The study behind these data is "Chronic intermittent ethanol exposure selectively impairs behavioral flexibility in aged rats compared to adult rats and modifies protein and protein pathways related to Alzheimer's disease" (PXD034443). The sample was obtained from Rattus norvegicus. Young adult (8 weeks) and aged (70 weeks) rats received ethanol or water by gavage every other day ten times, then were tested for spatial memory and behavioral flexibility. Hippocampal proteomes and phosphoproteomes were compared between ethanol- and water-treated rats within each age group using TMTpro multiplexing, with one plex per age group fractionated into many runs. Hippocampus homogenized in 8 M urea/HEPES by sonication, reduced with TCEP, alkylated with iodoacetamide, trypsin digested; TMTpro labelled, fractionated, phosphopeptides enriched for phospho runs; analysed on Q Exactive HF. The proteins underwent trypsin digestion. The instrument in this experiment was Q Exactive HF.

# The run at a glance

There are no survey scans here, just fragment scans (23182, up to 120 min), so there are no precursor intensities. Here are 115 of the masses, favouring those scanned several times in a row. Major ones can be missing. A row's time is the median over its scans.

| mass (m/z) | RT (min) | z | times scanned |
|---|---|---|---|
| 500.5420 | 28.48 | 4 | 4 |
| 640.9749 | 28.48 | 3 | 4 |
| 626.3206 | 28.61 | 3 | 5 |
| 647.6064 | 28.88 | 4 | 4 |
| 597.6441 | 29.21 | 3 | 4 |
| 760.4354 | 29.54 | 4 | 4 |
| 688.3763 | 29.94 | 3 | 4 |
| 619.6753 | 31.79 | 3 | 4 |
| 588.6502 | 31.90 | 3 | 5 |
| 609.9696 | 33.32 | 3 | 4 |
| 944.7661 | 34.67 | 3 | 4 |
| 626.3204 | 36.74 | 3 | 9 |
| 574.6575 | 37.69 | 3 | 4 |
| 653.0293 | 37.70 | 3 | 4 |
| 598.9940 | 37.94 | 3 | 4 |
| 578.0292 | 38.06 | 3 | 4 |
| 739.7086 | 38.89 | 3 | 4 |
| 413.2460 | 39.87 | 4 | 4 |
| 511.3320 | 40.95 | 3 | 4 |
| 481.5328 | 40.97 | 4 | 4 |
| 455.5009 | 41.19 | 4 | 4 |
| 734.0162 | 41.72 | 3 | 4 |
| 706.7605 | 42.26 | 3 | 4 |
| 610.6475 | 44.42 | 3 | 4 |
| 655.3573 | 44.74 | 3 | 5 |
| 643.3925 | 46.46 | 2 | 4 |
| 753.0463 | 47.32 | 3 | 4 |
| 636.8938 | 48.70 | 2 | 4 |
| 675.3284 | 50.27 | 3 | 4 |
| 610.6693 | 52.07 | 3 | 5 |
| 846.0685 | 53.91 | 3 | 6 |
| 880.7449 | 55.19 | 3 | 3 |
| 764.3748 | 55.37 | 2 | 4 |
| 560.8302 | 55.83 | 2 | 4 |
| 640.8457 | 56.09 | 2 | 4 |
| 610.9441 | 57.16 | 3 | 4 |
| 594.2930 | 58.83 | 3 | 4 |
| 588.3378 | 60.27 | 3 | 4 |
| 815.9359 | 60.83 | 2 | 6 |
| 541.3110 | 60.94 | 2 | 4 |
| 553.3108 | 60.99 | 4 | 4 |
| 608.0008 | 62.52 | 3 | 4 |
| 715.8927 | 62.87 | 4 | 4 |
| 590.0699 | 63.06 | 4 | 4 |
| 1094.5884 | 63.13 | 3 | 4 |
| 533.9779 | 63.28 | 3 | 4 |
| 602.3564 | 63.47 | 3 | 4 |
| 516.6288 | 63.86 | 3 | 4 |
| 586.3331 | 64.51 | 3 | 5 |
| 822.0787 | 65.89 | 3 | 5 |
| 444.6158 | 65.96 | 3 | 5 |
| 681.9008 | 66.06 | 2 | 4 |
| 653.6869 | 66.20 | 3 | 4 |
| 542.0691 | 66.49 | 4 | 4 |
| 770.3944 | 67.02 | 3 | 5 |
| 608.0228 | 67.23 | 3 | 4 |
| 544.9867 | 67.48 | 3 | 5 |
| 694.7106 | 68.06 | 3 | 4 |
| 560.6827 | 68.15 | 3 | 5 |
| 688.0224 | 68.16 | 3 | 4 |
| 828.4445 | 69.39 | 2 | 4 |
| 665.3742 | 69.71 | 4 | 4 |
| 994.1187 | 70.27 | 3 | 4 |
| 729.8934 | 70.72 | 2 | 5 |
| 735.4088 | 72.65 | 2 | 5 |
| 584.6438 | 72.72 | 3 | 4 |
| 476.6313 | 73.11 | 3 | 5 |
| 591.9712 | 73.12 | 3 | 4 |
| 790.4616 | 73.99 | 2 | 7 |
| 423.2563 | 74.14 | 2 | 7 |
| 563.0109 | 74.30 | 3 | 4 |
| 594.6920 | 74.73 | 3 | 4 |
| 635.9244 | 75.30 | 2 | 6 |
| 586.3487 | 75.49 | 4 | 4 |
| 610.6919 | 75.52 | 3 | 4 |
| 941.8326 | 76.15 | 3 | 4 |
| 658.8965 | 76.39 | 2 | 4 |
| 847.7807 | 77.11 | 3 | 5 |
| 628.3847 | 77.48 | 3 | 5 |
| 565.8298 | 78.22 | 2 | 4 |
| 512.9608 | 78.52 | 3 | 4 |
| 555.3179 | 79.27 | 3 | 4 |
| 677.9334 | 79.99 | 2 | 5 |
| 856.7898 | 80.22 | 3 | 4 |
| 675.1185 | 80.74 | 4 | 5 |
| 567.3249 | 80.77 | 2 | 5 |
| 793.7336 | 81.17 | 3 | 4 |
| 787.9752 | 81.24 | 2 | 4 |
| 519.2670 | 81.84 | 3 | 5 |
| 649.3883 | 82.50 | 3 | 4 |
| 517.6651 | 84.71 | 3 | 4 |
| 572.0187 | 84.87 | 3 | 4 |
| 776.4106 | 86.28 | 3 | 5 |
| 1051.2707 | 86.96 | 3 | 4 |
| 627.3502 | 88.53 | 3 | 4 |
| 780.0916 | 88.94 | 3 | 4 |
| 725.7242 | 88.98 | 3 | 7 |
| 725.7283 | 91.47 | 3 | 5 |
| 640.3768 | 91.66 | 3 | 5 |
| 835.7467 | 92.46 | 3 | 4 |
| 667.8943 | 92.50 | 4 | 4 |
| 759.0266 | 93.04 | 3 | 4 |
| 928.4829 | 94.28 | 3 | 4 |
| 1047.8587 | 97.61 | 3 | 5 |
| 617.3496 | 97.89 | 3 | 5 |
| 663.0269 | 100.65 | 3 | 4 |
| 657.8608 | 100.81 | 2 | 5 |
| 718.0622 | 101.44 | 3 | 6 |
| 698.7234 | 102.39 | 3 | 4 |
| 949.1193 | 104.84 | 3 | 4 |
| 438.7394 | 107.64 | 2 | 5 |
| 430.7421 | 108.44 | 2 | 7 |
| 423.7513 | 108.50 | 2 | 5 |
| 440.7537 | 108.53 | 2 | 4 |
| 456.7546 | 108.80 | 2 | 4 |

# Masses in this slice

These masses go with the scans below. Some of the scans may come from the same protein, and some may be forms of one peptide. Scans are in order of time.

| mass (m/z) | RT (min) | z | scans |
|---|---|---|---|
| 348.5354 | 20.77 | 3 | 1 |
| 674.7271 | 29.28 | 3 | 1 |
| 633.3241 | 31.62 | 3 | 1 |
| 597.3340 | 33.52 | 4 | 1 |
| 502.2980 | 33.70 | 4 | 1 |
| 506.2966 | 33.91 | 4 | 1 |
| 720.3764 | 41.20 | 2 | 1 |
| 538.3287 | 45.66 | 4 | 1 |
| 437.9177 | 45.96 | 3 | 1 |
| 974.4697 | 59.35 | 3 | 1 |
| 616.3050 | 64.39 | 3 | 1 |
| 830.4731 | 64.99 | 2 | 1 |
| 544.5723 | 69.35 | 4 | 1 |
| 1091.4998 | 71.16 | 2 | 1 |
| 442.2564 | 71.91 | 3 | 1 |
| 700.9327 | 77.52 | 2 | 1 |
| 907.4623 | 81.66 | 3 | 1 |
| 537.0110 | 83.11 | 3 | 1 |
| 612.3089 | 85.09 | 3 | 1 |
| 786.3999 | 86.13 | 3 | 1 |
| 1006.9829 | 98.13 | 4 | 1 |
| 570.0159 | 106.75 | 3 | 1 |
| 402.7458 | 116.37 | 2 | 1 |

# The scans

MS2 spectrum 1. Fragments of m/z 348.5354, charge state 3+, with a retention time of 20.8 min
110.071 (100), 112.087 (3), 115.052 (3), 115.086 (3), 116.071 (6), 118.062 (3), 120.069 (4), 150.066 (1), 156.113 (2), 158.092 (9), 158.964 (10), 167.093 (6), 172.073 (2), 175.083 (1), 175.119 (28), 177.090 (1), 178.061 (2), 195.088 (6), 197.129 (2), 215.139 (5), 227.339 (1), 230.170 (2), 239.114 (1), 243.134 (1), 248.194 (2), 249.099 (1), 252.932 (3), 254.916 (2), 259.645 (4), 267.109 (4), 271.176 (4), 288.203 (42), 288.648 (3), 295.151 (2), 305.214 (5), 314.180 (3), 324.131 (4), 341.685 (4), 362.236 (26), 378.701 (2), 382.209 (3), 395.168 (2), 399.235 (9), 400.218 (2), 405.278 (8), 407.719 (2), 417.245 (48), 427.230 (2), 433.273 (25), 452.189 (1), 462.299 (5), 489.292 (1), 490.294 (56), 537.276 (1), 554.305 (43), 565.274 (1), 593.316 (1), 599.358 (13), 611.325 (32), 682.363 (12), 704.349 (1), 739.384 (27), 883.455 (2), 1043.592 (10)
Fragment annotation: 110.071 (immonium H), 490.294 (b3+), 417.245 (y3+), 554.305 (y4+), 288.203 (y2+), 611.325 (y5+), 175.119 (y1+), 362.236 (b1+), 433.273 (b2+), 682.363 (y6+), 1043.592 (precursor+), 399.235 (y3-H2O+), 158.092 (y1-NH3+), 405.278 (a2+), 167.093 (GH-CO internal), 195.088 (GH internal), 215.139 (EI-CO internal), 305.214 (intact tag), 462.299 (a3+), 324.131 (GHE internal), 341.685 (y6++), 267.109 (HE internal), 271.176 (y2-NH3+), 314.180 (b4++), 112.087 (immonium R-NH3), 378.701 (b5++), 395.168 (AGHE internal), 400.218 (y3-NH3+), 239.114 (HE-CO internal), 243.134 (EI internal), 537.276 (y4-NH3+), 593.316 (y5-H2O+), 249.099 (HE-H2O internal)
Peptide matches:
- [TMTpro]-GAGHEIR | confident, 99%

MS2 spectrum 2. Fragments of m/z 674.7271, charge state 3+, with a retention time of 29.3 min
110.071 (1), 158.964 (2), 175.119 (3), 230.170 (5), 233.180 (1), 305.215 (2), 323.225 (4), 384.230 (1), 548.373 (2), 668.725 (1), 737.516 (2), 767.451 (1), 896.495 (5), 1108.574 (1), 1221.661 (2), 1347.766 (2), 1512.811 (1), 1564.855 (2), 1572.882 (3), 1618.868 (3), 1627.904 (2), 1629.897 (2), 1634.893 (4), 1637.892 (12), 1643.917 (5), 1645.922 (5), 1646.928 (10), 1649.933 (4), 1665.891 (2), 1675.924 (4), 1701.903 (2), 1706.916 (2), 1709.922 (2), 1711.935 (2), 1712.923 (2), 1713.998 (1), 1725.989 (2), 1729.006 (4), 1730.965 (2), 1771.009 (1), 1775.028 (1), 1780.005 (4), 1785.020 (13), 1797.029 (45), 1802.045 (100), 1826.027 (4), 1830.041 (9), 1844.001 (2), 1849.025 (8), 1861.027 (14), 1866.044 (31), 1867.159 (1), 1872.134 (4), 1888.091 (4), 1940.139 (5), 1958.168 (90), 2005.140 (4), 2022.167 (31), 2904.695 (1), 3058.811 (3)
Fragment annotation: 2022.167 (precursor+), 1830.041 (b7-H2O+), 896.495 (y4+), 175.119 (y1+), 305.215 (intact tag), 1221.661 (y7-CH4SO+), 737.516 (b1+), 668.725 (precursor-H2O+++), 767.451 (y3+), 1108.574 (y6-CH4SO+), 384.230 (y3++)
Peptide matches:
- [TMTpro]-K[TMTpro]LM[Oxidation]EEC[Carbamidomethyl]K[TMTpro]R | probable, 90%

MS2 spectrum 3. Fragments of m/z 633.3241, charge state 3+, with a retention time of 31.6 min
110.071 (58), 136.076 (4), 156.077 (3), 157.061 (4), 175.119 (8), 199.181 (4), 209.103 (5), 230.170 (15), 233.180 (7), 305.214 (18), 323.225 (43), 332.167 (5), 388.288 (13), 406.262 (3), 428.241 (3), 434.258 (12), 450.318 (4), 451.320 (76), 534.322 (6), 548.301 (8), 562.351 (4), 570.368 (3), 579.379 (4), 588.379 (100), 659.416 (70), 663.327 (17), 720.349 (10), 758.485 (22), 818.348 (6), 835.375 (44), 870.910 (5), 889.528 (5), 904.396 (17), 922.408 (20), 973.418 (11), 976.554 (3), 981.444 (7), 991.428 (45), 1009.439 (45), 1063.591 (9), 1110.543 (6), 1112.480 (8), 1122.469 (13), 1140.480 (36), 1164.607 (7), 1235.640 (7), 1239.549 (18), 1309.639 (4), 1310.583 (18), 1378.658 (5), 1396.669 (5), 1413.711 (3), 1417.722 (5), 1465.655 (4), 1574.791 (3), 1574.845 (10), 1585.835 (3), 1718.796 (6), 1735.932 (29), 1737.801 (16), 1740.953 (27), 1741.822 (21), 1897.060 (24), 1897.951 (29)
Fragment annotation: 588.379 (y2+), 451.320 (y1+), 659.416 (y3+), 110.071 (immonium H), 991.428 (b7-H2O+), 1009.439 (b7+), 835.375 (b5+), 1140.480 (b8+), 1897.951 (precursor+), 758.485 (y4+), 922.408 (b6+), 1310.583 (b10+), 305.214 (intact tag), 1239.549 (b9+), 663.327 (b3+), 904.396 (b6-H2O+), 1122.469 (b8-H2O+), 434.258 (b1+), 720.349 (b4+), 1063.591 (y7+), 548.301 (b2+), 1112.480 (a8+), 981.444 (a7+), 1235.640 (y9+), 818.348 (b5-NH3+), 209.103 (AH internal), 889.528 (y5+), 976.554 (y6+), 406.262 (a1+), 570.368 (y2-H2O+)
Peptide matches:
- [TMTpro]-ENN[Deamidated]GDSSMVAHK[TMTpro] | confident, 99%

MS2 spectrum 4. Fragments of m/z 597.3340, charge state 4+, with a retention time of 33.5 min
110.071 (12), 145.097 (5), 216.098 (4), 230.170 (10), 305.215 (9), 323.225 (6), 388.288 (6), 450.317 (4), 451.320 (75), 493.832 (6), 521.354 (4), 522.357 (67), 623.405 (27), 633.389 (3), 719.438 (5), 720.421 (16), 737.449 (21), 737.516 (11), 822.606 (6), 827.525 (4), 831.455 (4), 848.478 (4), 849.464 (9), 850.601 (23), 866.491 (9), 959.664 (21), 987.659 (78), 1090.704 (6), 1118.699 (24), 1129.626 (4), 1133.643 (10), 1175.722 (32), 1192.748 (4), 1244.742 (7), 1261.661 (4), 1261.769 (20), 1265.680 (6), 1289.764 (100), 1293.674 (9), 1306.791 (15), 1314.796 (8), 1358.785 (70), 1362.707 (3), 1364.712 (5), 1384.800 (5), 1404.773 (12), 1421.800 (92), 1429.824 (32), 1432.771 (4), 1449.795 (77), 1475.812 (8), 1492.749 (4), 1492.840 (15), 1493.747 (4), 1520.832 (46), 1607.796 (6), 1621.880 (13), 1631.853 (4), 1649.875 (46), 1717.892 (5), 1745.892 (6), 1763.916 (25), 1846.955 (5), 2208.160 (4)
Fragment annotation: none
Peptide matches: unidentified

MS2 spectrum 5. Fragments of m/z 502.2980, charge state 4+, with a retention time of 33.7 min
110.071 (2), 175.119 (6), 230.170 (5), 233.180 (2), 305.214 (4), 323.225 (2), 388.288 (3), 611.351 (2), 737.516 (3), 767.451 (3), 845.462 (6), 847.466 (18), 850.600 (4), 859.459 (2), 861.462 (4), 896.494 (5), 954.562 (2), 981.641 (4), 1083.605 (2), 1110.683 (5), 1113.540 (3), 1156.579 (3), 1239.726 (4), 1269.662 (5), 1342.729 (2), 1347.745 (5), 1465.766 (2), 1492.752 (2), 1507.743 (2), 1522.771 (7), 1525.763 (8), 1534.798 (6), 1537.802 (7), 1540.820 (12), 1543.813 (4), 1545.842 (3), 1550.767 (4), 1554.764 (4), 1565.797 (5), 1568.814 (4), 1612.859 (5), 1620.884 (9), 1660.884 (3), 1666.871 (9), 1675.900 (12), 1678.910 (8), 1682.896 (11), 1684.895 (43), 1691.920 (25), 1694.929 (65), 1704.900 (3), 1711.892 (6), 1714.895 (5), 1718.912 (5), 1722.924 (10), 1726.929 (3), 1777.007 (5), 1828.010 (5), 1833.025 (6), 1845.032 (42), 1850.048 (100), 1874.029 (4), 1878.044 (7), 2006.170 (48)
Against scan 2, this peptide measures about 16.00 Da lighter. Recurring here: scan 2's b1+, y1+, y3+ and y4+.
Fragment annotation: 2006.170 (precursor+), 175.119 (y1+), 1110.683 (b4+), 896.494 (y4+), 1269.662 (y7+), 1239.726 (b5+), 305.214 (intact tag), 850.600 (b2+), 981.641 (b3+), 1156.579 (y6+), 737.516 (b1+), 767.451 (y3+), 611.351 (b7+++)
Peptide matches:
- [TMTpro]-K[TMTpro]LMEEC[Carbamidomethyl]K[TMTpro]R | probable, 90%

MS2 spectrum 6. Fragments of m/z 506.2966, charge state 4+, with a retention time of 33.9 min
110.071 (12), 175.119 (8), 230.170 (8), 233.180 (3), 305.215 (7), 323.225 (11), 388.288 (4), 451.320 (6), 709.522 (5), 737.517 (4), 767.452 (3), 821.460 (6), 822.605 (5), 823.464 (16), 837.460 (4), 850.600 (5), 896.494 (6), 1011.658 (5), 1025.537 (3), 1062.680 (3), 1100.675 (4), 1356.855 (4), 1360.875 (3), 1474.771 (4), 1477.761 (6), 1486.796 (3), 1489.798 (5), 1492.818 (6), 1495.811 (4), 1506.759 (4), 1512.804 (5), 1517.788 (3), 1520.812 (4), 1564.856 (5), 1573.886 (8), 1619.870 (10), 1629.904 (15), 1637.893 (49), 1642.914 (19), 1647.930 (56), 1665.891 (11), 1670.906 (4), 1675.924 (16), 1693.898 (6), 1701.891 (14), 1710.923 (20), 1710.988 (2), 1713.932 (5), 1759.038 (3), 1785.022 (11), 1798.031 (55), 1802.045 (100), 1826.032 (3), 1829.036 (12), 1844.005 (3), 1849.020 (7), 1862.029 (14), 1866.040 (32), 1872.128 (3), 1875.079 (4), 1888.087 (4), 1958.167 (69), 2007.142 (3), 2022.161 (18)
The same neutral mass as scan 2, in a different charge state, but 5 min later. The peaks in common include that scan's b1+, y1+, y3+ and y4+.
Fragment annotation: 2022.161 (precursor+), 175.119 (y1+), 305.215 (intact tag), 896.494 (y4+), 709.522 (a1+), 822.605 (a2+), 850.600 (b2+), 737.517 (b1+), 767.452 (y3+), 1062.680 (b4-CH4SO+), 1025.537 (y5+)
Peptide matches:
- [TMTpro]-K[TMTpro]LM[Oxidation]EEC[Carbamidomethyl]K[TMTpro]R | probable, 90%

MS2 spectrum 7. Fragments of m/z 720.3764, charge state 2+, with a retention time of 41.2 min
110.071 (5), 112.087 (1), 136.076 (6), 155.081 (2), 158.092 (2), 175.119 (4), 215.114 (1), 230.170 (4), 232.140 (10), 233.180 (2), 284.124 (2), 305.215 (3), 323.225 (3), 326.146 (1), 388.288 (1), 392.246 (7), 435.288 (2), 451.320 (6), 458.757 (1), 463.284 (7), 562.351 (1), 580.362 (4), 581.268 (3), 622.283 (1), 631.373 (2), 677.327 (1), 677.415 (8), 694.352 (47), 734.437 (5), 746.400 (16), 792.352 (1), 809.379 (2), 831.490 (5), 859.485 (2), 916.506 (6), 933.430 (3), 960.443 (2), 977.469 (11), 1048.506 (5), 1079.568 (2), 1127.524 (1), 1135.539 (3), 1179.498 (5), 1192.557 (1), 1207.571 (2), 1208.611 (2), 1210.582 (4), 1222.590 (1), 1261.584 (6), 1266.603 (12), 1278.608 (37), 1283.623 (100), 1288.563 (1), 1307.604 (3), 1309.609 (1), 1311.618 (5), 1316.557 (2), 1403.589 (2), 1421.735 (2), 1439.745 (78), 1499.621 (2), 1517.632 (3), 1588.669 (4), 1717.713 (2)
Fragment annotation: 1439.745 (precursor+), 694.352 (y6+), 746.400 (b5+), 977.469 (y9+), 232.140 (y2+), 463.284 (b2+), 392.246 (b1+), 916.506 (b7+), 136.076 (immonium Y), 1048.506 (y10+), 831.490 (a6+), 175.119 (y1+), 305.215 (intact tag), 581.268 (y5+), 284.124 (PAD internal), 859.485 (b6+), 1208.611 (b9+), 158.092 (y1-NH3+), 809.379 (y7+), 960.443 (y9-NH3+), 435.288 (a2+), 1079.568 (b8+), 631.373 (b4+), 112.087 (immonium R-NH3), 215.114 (y2-NH3+), 792.352 (y7-NH3+), 677.327 (y6-NH3+)
Peptide matches:
- [TMTpro]-SAPADLGYEGR | confident, 99%

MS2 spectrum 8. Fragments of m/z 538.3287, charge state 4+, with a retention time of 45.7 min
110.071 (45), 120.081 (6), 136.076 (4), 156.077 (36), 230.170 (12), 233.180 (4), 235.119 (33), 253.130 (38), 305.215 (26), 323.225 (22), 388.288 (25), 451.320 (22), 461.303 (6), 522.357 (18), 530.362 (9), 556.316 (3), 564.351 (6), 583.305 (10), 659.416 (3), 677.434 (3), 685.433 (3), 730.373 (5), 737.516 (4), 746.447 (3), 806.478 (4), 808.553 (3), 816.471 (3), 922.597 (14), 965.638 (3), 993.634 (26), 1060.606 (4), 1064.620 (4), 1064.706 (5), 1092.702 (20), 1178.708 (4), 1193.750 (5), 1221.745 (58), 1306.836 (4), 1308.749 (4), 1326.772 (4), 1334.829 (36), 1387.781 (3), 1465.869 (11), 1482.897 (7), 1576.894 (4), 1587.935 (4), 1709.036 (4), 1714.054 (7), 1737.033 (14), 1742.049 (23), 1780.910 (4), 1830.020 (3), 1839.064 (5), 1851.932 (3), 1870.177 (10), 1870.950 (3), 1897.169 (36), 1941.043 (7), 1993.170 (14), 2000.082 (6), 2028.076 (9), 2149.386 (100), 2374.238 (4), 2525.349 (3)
Fragment annotation: 1221.745 (b6+), 110.071 (immonium H), 253.130 (y2+), 156.077 (y1+), 1334.829 (b7+), 235.119 (y2-H2O+), 305.215 (intact tag), 993.634 (b4+), 1092.702 (b5+), 922.597 (b3+), 1465.869 (b8+), 1064.706 (a5+), 1193.750 (a6+), 806.478 (ELMK[TMTpro] internal), 737.516 (b1+), 1306.836 (a7+), 677.434 (LMK[TMTpro] internal), 965.638 (a4+), 685.433 (y3+), 816.471 (y4+)
Peptide matches:
- [TMTpro]-K[TMTpro]GQAVELMK[TMTpro]PH | confident, 99%

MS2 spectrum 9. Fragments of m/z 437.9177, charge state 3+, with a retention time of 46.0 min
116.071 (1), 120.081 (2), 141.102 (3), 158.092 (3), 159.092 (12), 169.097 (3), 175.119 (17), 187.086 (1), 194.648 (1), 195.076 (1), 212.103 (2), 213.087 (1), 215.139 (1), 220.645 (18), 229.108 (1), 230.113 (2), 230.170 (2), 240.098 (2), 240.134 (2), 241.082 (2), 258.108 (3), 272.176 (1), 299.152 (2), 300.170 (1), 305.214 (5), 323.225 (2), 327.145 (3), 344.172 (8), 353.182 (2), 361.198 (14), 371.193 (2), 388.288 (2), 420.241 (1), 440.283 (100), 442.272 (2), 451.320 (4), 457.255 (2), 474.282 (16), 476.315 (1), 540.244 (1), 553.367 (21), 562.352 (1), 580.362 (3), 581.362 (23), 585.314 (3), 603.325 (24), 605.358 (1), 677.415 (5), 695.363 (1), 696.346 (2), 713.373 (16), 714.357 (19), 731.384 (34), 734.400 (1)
Fragment annotation: 440.283 (a1+), 731.384 (y5+), 603.325 (y4+), 581.362 (b2+), 553.367 (a2+), 714.357 (y5-NH3+), 175.119 (y1+), 713.373 (y5-H2O+), 474.282 (y3+), 361.198 (y2+), 159.092 (immonium W), 344.172 (y2-NH3+), 305.214 (intact tag), 258.108 (QE internal), 585.314 (y4-H2O+), 158.092 (y1-NH3+), 371.193 (IQE internal), 457.255 (y3-NH3+), 240.098 (QE-H2O internal), 353.182 (IQE-H2O internal), 230.113 (QE-CO internal), 300.170 (LW internal), 272.176 (LW-CO internal)
Peptide matches:
- [TMTpro]-YIQELWR | confident, 99%

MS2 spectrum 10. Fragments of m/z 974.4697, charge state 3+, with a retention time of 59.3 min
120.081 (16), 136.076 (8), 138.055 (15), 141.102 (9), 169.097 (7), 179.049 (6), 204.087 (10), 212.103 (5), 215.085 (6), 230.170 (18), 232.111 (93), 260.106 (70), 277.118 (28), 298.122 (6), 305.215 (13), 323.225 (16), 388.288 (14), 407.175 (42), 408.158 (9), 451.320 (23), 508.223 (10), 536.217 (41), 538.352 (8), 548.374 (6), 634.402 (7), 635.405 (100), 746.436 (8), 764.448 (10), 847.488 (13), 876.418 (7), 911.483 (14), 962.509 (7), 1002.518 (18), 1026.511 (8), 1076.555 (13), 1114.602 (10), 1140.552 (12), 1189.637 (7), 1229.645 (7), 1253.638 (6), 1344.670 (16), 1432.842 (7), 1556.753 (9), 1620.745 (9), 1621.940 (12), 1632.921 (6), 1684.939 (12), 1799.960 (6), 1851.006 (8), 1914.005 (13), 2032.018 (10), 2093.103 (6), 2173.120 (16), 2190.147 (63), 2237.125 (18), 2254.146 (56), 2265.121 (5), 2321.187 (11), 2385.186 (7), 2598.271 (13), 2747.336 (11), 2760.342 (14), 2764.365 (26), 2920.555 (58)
Fragment annotation: 635.405 (y3+), 232.111 (a2+), 260.106 (b2+), 407.175 (b3+), 536.217 (b4+), 277.118 (FE internal), 451.320 (y1+), 2237.125 (y14-H2O+), 1002.518 (PNENDK[TMTpro] internal), 120.081 (immonium F), 911.483 (y5+), 305.215 (intact tag), 847.488 (y5-CH4SO+), 1076.555 (y7-CH4SO+), 1140.552 (y7+), 1621.940 (y9-CH4SO+), 508.223 (a4+), 764.448 (y4+), 408.158 (FEM internal), 1851.006 (y11-CH4SO+), 538.352 (y2+), 1026.511 (y6+), 746.436 (y4-H2O+), 962.509 (y6-CH4SO+), 1189.637 (y8-CH4SO+), 1253.638 (y8+), 212.103 (PN internal)
Peptide matches:
- C[Carbamidomethyl]VFEMPNENDK[TMTpro]LNDM[Oxidation]EPSK[TMTpro] | confident, 99%

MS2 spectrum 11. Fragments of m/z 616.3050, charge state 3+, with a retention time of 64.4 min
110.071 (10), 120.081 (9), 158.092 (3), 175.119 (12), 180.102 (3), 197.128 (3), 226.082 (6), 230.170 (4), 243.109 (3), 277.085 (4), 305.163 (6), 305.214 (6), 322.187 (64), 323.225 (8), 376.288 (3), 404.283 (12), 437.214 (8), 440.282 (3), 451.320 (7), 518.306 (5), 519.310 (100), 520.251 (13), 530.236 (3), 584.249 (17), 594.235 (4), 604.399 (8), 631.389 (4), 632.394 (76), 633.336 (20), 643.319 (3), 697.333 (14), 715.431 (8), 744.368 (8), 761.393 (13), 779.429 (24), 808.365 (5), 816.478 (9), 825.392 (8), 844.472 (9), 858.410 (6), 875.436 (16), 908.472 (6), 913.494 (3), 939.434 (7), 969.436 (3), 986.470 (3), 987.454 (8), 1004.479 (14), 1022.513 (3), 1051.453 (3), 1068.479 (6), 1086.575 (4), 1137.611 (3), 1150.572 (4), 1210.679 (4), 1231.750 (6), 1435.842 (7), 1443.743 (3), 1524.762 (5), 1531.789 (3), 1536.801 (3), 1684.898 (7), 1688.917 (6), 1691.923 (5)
Fragment annotation: 519.310 (b2+), 632.394 (b3+), 322.187 (y2+), 779.429 (b4+), 633.336 (y5-CH4SO+), 584.249 (y4+), 875.436 (y7-CH4SO+), 1004.479 (y8-CH4SO+), 697.333 (y5+), 520.251 (y4-CH4SO+), 761.393 (y6-CH4SO+), 404.283 (b1+), 175.119 (y1+), 844.472 (b5-CH4SO+), 120.081 (immonium F), 437.214 (y3+), 604.399 (a3+), 715.431 (b4-CH4SO+), 825.392 (y6+), 939.434 (y7+), 305.163 (y2-NH3+), 1068.479 (y8+), 908.472 (b5+), 305.214 (intact tag), 808.365 (y6-NH3+), 1086.575 (b7-CH4SO+), 277.085 (M[Oxidation]E internal), 1150.572 (b7+), 376.288 (a1+), 243.109 (NQ internal), 1051.453 (y8-NH3+), 158.092 (y1-NH3+), 1022.513 (b6+)
Peptide matches:
- [TMTpro]-VDIM[Oxidation]ENQIM[Oxidation]DFR | confident, 99%

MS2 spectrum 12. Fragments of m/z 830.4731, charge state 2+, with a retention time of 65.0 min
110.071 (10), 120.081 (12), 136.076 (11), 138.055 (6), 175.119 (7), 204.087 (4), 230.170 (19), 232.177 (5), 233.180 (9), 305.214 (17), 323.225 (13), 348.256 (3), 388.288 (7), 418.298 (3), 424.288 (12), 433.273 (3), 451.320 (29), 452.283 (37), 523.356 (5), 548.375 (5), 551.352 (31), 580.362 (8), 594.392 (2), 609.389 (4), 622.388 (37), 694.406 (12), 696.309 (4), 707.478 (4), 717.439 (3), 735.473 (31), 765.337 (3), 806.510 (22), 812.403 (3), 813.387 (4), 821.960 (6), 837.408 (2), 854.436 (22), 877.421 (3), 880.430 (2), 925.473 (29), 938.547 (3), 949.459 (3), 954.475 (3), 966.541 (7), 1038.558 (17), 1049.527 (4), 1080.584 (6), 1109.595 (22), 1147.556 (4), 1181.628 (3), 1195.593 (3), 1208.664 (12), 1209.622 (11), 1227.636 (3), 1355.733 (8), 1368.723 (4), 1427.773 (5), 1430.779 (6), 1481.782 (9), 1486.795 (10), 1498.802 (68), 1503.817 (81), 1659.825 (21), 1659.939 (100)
Fragment annotation: 1659.939 (precursor+), 622.388 (b3+), 452.283 (b1+), 551.352 (b2+), 735.473 (b4+), 451.320 (y1+), 925.473 (y5+), 806.510 (b5+), 854.436 (y4+), 1109.595 (y7+), 1038.558 (y6+), 305.214 (intact tag), 694.406 (y3+), 424.288 (a1+), 1208.664 (y8+), 120.081 (immonium F), 1209.622 (b8+), 580.362 (y2+), 966.541 (b6+), 1080.584 (b7+), 821.960 (precursor-NH3++), 523.356 (a2+), 707.478 (a4+), 938.547 (a6+), 1181.628 (a8+), 837.408 (y4-NH3+), 594.392 (a3+)
Peptide matches:
- [TMTpro]-FVALAC[Carbamidomethyl]NEK[TMTpro] | confident, 99%

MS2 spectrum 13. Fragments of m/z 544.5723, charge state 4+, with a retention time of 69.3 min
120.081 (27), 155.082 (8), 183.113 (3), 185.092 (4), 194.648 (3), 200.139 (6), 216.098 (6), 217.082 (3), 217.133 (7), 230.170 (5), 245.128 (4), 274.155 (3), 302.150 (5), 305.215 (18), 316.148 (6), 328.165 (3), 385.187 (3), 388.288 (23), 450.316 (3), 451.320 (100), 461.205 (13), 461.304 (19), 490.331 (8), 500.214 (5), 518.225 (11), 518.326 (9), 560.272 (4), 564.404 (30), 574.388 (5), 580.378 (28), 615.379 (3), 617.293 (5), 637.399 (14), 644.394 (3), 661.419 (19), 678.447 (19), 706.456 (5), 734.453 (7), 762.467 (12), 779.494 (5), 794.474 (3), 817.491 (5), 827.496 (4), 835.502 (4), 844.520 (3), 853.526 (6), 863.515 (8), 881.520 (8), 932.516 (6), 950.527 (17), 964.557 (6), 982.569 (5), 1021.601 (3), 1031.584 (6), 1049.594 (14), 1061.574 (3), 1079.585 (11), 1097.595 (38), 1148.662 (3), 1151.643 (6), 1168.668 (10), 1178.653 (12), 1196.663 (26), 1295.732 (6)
Fragment annotation: 451.320 (y1+), 1097.595 (b7+), 564.404 (y2+), 580.378 (b2+), 120.081 (immonium F), 1196.663 (b8+), 678.447 (y3+), 661.419 (y3-NH3+), 305.215 (intact tag), 637.399 (b3+), 461.205 (PFTD internal), 1178.653 (b8-H2O+), 762.467 (y4-NH3+), 1079.585 (b7-H2O+), 1168.668 (a8+), 490.331 (K[TMTpro]G internal), 155.082 (GP internal), 881.520 (b5+), 863.515 (b5-H2O+), 734.453 (b4+), 217.133 (PF-CO internal), 1295.732 (b9+), 853.526 (a5+), 964.557 (b6-H2O+), 316.148 (TDV internal), 216.098 (TN internal), 982.569 (b6+), 302.150 (GPF internal), 779.494 (y4+), 706.456 (a4+), 560.272 (PFTDV internal), 245.128 (PF internal), 217.082 (TD internal)
Peptide matches:
- FK[TMTpro]GPFTDVVTTNLK[TMTpro] | confident, 99%

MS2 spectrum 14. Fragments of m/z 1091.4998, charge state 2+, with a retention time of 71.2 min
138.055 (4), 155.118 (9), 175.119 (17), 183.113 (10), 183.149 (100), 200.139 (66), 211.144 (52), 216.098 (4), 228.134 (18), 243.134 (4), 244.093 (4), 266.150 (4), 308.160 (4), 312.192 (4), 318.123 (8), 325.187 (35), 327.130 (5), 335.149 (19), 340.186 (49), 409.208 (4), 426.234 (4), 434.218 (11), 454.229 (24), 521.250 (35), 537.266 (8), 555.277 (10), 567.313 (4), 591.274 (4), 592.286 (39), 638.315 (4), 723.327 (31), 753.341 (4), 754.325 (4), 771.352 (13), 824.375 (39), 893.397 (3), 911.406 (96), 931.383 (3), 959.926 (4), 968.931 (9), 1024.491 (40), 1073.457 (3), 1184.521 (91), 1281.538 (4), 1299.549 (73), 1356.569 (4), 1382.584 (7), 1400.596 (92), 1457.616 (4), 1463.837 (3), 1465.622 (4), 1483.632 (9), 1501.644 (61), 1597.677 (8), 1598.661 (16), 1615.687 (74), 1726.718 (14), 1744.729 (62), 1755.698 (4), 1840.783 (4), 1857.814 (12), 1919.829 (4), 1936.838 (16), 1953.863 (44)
Fragment annotation: 183.149 (LP-CO internal), 911.406 (y8+), 1400.596 (y12+), 1184.521 (y10+), 1615.687 (y14+), 1299.549 (y11+), 200.139 (a2+), 1744.729 (y15+), 1501.644 (y13+), 211.144 (LP internal), 340.186 (PIE internal), 1024.491 (y9+), 824.375 (y7+), 592.286 (y5+), 325.187 (b3+), 521.250 (y4+), 723.327 (y6+), 454.229 (PIEN internal), 335.149 (y2+), 228.134 (b2+), 175.119 (y1+), 1936.838 (y17-H2O+), 1598.661 (y14-NH3+), 1726.718 (y15-H2O+), 1857.814 (y16+), 434.218 (y3+), 555.277 (PIENT internal), 968.931 (y17-H2O++), 1483.632 (y13-H2O+), 318.123 (y2-NH3+), 1597.677 (y14-H2O+), 1382.584 (y12-H2O+), 244.093 (EN internal), 216.098 (NT internal), 308.160 (b3-NH3+), 1840.783 (y16-NH3+), 567.313 (b5+), 1281.538 (y11-H2O+), 243.134 (IE internal), 893.397 (y8-H2O+)
Peptide matches:
- NLPIENTTDC[Carbamidomethyl]LSTMASVC[Carbamidomethyl]R | confident, 99%

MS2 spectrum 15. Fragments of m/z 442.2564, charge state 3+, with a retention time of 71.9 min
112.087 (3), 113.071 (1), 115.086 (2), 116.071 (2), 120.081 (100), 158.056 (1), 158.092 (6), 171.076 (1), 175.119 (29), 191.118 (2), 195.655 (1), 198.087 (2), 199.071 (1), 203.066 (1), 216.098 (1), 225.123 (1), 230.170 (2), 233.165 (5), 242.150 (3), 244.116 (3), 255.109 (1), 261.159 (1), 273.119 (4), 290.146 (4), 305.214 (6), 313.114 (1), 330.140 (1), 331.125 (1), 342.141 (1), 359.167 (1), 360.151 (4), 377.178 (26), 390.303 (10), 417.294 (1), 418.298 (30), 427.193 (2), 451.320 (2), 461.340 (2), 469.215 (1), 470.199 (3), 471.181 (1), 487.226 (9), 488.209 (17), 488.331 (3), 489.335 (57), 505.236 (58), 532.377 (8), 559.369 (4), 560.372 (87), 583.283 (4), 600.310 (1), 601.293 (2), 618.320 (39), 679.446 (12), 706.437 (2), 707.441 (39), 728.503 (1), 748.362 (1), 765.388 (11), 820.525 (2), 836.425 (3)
Fragment annotation: 120.081 (immonium F), 560.372 (b3+), 505.236 (y4+), 489.335 (b2+), 618.320 (y5+), 707.441 (b4+), 418.298 (b1+), 175.119 (y1+), 377.178 (y3+), 488.209 (y4-NH3+), 679.446 (a4+), 765.388 (y6+), 390.303 (a1+), 487.226 (y4-H2O+), 532.377 (a3+), 158.092 (y1-NH3+), 305.214 (intact tag), 233.165 (FL-CO internal), 360.151 (y3-NH3+), 290.146 (y2+), 273.119 (y2-NH3+), 244.116 (y4-H2O++), 242.150 (LQ internal), 836.425 (y7+), 112.087 (immonium R-NH3), 601.293 (y5-NH3+), 461.340 (a2+), 820.525 (b5+), 198.087 (QS-H2O internal), 203.066 (SD internal), 261.159 (FL internal), 216.098 (QS internal), 331.125 (QSD internal), 313.114 (QSD-H2O internal), 748.362 (y6-NH3+), 359.167 (y3-H2O+), 600.310 (y5-H2O+)
Peptide matches:
- [TMTpro]-IAAFLQSDR | confident, 99%

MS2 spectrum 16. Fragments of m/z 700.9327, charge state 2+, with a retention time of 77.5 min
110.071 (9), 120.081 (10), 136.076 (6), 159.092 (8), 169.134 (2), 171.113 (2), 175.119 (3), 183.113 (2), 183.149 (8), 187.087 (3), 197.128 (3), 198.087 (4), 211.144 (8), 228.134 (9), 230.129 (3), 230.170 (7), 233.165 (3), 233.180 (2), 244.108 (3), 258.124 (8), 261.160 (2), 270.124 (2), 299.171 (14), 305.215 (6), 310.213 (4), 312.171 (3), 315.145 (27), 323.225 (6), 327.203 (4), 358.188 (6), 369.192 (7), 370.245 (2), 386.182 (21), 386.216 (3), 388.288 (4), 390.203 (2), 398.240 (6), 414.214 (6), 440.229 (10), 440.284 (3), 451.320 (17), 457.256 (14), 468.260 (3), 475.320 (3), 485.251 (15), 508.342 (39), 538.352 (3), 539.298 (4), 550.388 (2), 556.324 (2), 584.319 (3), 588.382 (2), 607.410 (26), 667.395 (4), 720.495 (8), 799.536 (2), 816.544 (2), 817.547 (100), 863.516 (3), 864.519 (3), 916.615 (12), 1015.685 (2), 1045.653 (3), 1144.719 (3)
Fragment annotation: 817.547 (y5+), 508.342 (y2+), 315.145 (b3+), 607.410 (y3+), 386.182 (b4+), 451.320 (y1+), 485.251 (b5+), 457.256 (a5+), 916.615 (y6+), 228.134 (GAV internal), 183.149 (PL-CO internal), 258.124 (b2+), 211.144 (PL internal), 720.495 (y4+), 159.092 (immonium W), 305.215 (intact tag), 414.214 (WGAV internal), 358.188 (a4+), 327.203 (GAVV internal), 310.213 (VPL internal), 584.319 (b6+), 230.129 (a2+), 244.108 (WG internal), 197.128 (VP internal), 556.324 (a6+), 169.134 (VP-CO internal), 1015.685 (y7+), 171.113 (AV internal)
Peptide matches:
- AWGAVVPLVGK[TMTpro] | confident, 99%

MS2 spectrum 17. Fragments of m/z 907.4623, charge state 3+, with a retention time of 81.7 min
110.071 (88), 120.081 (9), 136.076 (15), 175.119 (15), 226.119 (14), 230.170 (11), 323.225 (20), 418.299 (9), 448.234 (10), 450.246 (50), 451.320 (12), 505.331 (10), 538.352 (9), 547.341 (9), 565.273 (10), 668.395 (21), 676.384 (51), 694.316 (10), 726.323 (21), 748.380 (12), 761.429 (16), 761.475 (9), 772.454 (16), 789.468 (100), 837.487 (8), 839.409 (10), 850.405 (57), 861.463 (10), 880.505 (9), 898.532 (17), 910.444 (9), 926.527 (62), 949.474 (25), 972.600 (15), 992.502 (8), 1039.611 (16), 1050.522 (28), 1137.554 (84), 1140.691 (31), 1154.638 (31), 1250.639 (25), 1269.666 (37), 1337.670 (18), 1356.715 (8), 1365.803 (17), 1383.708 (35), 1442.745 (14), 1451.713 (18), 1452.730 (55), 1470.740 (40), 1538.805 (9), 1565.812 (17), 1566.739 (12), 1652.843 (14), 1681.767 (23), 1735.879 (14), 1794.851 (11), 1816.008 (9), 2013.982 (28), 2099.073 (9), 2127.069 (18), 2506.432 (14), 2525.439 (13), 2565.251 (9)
Fragment annotation: 789.468 (b4+), 110.071 (immonium H), 1137.554 (y11+), 926.527 (b5+), 850.405 (y8+), 1452.730 (b10-H2O+), 676.384 (b3+), 450.246 (y4+), 1470.740 (b10+), 1269.666 (b8+), 1383.708 (b9+), 1154.638 (b7+), 1050.522 (y10+), 949.474 (y9+), 1250.639 (y12+), 1681.767 (y16+), 1451.713 (y14+), 1337.670 (y13+), 898.532 (a5+), 1565.812 (b11-H2O+), 1039.611 (b6+), 175.119 (y1+), 1652.843 (b12-H2O+), 1442.745 (a10+), 1566.739 (y15+), 1794.851 (y17+), 694.316 (y6+), 565.273 (y5+), 120.081 (immonium F), 547.341 (b2+), 418.299 (b1+), 761.475 (a4+)
Peptide matches:
- [TMTpro]-LEELHLDDNSISTVGVEDGAFR | confident, 99%

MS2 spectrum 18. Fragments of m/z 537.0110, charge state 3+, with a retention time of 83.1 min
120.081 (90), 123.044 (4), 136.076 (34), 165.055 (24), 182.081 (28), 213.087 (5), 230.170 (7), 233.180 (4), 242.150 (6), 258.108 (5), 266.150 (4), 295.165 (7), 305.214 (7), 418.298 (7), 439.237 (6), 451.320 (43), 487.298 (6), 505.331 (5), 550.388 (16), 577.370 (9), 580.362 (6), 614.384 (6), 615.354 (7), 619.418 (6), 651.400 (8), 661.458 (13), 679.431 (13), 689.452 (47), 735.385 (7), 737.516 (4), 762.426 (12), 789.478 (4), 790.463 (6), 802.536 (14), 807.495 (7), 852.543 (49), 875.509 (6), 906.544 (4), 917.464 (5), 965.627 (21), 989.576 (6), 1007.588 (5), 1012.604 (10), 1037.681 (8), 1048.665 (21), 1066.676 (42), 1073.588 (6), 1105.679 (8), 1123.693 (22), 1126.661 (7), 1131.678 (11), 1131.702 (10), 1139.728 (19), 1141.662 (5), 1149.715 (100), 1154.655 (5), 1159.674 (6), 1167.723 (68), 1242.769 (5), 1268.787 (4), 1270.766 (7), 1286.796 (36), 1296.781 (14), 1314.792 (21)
Fragment annotation: 689.452 (b4+), 451.320 (y1+), 550.388 (y2+), 802.536 (b5+), 661.458 (a4+), 679.431 (y3+), 418.298 (b1+), 807.495 (y4+), 305.214 (intact tag), 790.463 (y4-NH3+), 789.478 (y4-H2O+)
Peptide matches:
- [TMTpro]-LTGILQEVK[TMTpro] | probable, 95%

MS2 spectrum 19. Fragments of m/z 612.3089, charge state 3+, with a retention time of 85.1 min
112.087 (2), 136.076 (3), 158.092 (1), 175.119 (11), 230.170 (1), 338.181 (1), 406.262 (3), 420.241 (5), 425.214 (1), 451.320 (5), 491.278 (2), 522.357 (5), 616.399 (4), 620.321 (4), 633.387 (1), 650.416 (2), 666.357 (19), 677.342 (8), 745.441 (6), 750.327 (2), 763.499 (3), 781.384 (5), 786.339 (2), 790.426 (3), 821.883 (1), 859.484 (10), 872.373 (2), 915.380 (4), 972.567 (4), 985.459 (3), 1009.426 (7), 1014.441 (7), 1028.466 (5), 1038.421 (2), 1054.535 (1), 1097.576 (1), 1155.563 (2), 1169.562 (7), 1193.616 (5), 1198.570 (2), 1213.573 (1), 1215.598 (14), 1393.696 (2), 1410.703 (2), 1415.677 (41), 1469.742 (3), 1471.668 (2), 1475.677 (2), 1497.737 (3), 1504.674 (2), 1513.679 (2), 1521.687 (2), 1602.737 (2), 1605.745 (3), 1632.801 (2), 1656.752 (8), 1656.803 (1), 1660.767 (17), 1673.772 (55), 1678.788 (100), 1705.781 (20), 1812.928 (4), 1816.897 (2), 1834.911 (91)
Fragment annotation: 1834.911 (precursor+), 1415.677 (y12+), 666.357 (y5+), 1215.598 (y10+), 175.119 (y1+), 677.342 (b4+), 1169.562 (b8+), 420.241 (b1+), 1028.466 (y8-NH3+), 781.384 (y6+), 620.321 (b3+), 915.380 (y7-NH3+), 136.076 (immonium Y), 1497.737 (b11+), 1469.742 (a11+), 790.426 (b5+), 1198.570 (y10-NH3+), 491.278 (b2+), 1410.703 (b10+), 112.087 (immonium R-NH3), 338.181 (y2+), 158.092 (y1-NH3+), 1054.535 (b7+), 425.214 (y3+)
Peptide matches:
- [TMTpro]-DAEGILEDLQSYR with a sodium ion in place of a proton (+21.982 Da); the site is not settled | probable, 90%

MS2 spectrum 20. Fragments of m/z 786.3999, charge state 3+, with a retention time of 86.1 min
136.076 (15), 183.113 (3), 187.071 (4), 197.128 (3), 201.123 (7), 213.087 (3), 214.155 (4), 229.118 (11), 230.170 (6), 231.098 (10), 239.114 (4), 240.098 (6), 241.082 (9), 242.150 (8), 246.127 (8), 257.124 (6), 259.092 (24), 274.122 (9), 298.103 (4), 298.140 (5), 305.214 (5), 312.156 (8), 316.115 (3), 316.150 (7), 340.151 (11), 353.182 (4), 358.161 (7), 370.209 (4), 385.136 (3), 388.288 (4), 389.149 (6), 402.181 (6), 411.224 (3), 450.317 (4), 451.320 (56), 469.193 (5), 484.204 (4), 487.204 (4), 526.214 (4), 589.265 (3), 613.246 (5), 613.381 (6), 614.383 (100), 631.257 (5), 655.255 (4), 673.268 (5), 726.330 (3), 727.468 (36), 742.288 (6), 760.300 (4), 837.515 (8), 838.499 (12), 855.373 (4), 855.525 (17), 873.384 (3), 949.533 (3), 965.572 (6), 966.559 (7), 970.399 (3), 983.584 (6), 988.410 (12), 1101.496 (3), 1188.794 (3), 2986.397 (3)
Fragment annotation: 614.383 (y2+), 451.320 (y1+), 727.468 (y3+), 259.092 (b2+), 855.525 (y4+), 136.076 (immonium Y), 988.410 (b9+), 838.499 (y4-NH3+), 340.151 (b3-H2O+), 229.118 (EV internal), 231.098 (a2+), 241.082 (b2-H2O+), 274.122 (LC[Carbamidomethyl] internal), 837.515 (y4-H2O+), 246.127 (LC[Carbamidomethyl]-CO internal), 242.150 (LQ internal), 966.559 (y5-NH3+), 358.161 (b3+), 201.123 (SL internal), 316.150 (SLD internal), 389.149 (DLC[Carbamidomethyl] internal), 983.584 (y5+), 402.181 (C[Carbamidomethyl]LQ internal), 257.124 (QQ internal), 742.288 (b7-H2O+), 305.214 (intact tag), 673.268 (b6+), 298.140 (SLD-H2O internal), 469.193 (b4-H2O+), 760.300 (b7+), 298.103 (EGE-H2O internal), 855.373 (b8-H2O+), 187.071 (EG internal), 487.204 (b4+), 655.255 (b6-H2O+), 370.209 (LQQ internal), 526.214 (b5-H2O+), 214.155 (LQ-CO internal), 1101.496 (b10+), 316.115 (EGE internal), 873.384 (b8+), 970.399 (b9-H2O+), 183.113 (SL-H2O internal)
Peptide matches:
- EEVEGESLDLC[Carbamidomethyl]LQQLYK[TMTpro] | confident, 99%

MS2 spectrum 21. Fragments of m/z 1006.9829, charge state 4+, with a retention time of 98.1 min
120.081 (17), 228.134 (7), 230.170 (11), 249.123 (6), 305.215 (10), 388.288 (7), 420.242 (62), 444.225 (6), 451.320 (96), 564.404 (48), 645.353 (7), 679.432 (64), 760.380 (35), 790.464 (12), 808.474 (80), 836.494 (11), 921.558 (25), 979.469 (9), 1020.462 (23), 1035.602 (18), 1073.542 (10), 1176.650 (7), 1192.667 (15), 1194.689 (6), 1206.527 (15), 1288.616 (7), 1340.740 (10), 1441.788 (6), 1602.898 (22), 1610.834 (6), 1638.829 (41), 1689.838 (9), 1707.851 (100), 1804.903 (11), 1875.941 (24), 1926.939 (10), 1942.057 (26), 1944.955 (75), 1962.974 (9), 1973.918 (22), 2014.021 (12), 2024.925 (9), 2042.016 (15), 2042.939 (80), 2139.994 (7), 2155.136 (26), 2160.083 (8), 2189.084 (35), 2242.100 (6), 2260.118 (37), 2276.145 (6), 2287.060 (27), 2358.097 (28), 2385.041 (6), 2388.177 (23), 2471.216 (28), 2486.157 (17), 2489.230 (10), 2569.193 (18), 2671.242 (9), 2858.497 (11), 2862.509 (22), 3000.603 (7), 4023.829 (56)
Fragment annotation: none
Peptide matches: not identified

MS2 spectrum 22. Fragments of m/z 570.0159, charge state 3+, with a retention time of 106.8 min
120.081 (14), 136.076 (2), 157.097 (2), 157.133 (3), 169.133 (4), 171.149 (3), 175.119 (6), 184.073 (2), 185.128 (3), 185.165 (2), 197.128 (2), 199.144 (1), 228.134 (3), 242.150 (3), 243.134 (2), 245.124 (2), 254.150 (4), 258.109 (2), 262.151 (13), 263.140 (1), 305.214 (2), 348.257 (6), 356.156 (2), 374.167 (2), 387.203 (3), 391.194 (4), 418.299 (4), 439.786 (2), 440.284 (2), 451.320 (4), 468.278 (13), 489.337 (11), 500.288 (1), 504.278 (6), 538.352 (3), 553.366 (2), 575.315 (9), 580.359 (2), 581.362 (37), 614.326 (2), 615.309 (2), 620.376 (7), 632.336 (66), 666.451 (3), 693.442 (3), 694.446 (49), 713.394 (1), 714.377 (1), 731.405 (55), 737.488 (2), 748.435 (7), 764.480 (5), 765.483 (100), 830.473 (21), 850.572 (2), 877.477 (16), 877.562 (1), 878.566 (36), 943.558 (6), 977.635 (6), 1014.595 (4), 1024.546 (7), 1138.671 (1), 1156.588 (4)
Fragment annotation: 765.483 (b4+), 632.336 (y6+), 731.405 (y7+), 694.446 (b3+), 581.362 (b2+), 878.566 (b5+), 830.473 (y8+), 262.151 (y2+), 468.278 (b1+), 575.315 (y5+), 943.558 (y9+), 504.278 (y4+), 175.119 (y1+), 977.635 (b6+), 391.194 (y3+), 1014.595 (y10+), 228.134 (VGA internal), 171.149 (VV-CO internal), 185.128 (IA internal), 666.451 (a3+), 157.133 (IA-CO internal), 242.150 (GAL internal), 850.572 (a5+), 245.124 (y2-NH3+), 553.366 (a2+), 440.284 (a1+), 157.097 (VG internal), 243.134 (LE internal), 305.214 (intact tag), 615.309 (y6-NH3+), 737.488 (a4+), 136.076 (immonium Y), 374.167 (y3-NH3+), 614.326 (y6-H2O+), 714.377 (y7-NH3+), 199.144 (VV internal), 713.394 (y7-H2O+)
Peptide matches:
- [TMTpro]-YLIALVVGALESR | confident, 99%

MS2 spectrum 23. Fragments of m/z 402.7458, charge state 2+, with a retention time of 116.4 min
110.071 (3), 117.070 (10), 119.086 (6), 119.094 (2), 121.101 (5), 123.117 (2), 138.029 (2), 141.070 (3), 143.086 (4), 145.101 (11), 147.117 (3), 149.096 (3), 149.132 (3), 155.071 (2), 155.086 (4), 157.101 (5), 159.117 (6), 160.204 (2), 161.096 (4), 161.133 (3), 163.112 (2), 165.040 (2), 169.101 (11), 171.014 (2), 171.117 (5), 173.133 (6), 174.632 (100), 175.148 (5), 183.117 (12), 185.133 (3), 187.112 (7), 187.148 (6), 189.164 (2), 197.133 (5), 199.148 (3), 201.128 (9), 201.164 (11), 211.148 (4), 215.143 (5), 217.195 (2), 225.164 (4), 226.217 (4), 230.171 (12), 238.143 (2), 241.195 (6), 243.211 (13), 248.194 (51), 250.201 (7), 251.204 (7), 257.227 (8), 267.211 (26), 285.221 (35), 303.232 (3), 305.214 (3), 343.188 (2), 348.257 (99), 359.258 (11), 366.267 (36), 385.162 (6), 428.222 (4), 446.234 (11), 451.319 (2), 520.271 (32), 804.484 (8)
Fragment annotation: none
Peptide matches: not identified

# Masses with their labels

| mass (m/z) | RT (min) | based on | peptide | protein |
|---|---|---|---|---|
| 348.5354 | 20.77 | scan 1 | [TMTpro]-GAGHEIR | Cyrib |
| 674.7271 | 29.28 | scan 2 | [TMTpro]-K[TMTpro]LM[Oxidation]EEC[Carbamidomethyl]K[TMTpro]R | Vapa |
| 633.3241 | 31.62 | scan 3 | [TMTpro]-ENN[Deamidated]GDSSMVAHK[TMTpro] | Ppm1e |
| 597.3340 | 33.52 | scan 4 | not assigned | - |
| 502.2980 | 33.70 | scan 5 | [TMTpro]-K[TMTpro]LMEEC[Carbamidomethyl]K[TMTpro]R | Vapa |
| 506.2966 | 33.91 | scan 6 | [TMTpro]-K[TMTpro]LM[Oxidation]EEC[Carbamidomethyl]K[TMTpro]R | Vapa |
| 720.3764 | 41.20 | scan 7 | [TMTpro]-SAPADLGYEGR | Ppm1e |
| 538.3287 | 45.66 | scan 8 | [TMTpro]-K[TMTpro]GQAVELMK[TMTpro]PH | Ppm1e |
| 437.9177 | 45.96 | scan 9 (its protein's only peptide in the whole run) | [TMTpro]-YIQELWR | Rpl15 (rests on one peptide) |
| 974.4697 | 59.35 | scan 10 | C[Carbamidomethyl]VFEMPNENDK[TMTpro]LNDM[Oxidation]EPSK[TMTpro] | Vapa |
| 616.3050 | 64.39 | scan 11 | [TMTpro]-VDIM[Oxidation]ENQIM[Oxidation]DFR | Gstm5 |
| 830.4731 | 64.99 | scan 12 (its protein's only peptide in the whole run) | [TMTpro]-FVALAC[Carbamidomethyl]NEK[TMTpro] | Dffa (rests on one peptide) |
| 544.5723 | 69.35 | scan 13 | FK[TMTpro]GPFTDVVTTNLK[TMTpro] | Vapa |
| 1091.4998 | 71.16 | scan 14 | NLPIENTTDC[Carbamidomethyl]LSTMASVC[Carbamidomethyl]R | Cyrib |
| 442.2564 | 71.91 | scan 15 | [TMTpro]-IAAFLQSDR | Gstm5 |
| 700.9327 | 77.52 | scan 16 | AWGAVVPLVGK[TMTpro] | Cyrib |
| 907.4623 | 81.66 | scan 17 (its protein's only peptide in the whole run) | [TMTpro]-LEELHLDDNSISTVGVEDGAFR | Flrt2 (rests on one peptide) |
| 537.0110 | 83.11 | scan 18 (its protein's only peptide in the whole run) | [TMTpro]-LTGILQEVK[TMTpro] | Kif1c (rests on one peptide) |
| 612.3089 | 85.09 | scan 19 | [TMTpro]-DAEGILEDLQSYR plus a sodium ion in place of a proton (+21.982 Da), site not determined | Cyrib |
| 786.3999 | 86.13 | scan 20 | EEVEGESLDLC[Carbamidomethyl]LQQLYK[TMTpro] | Ppm1e |
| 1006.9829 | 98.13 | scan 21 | not assigned | - |
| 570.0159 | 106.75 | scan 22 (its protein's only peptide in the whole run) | [TMTpro]-YLIALVVGALESR | Lta4h (rests on one peptide) |
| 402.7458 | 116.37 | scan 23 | not assigned | - |

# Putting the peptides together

- Scans 1, 14, 16 and 19: 4 peptides of Fam49b protein (Cyrib, B2GUZ9). These scans cover residues 45-64, 79-89 and 214-232 of its 324 residues.
- Scans 2, 5, 6, 10 and 13: 3 peptides of Vesicle-associated membrane protein-associated protein A (Vapa, Q9Z270). These scans cover residues 25-38, 128-146 and 174-181 of its 249 residues.
- Scans 3, 7, 8 and 20: 4 peptides of Protein phosphatase 1E (Ppm1e, Q80Z30). These scans cover residues 135-151, 354-364, 453-464 and 532-542 of its 750 residues.
- Scans 11 and 15: 2 peptides of Glutathione S-transferase Mu 5 (Gstm5, Q9Z1B2). These scans cover residues 101-112 and 198-206 of its 225 residues.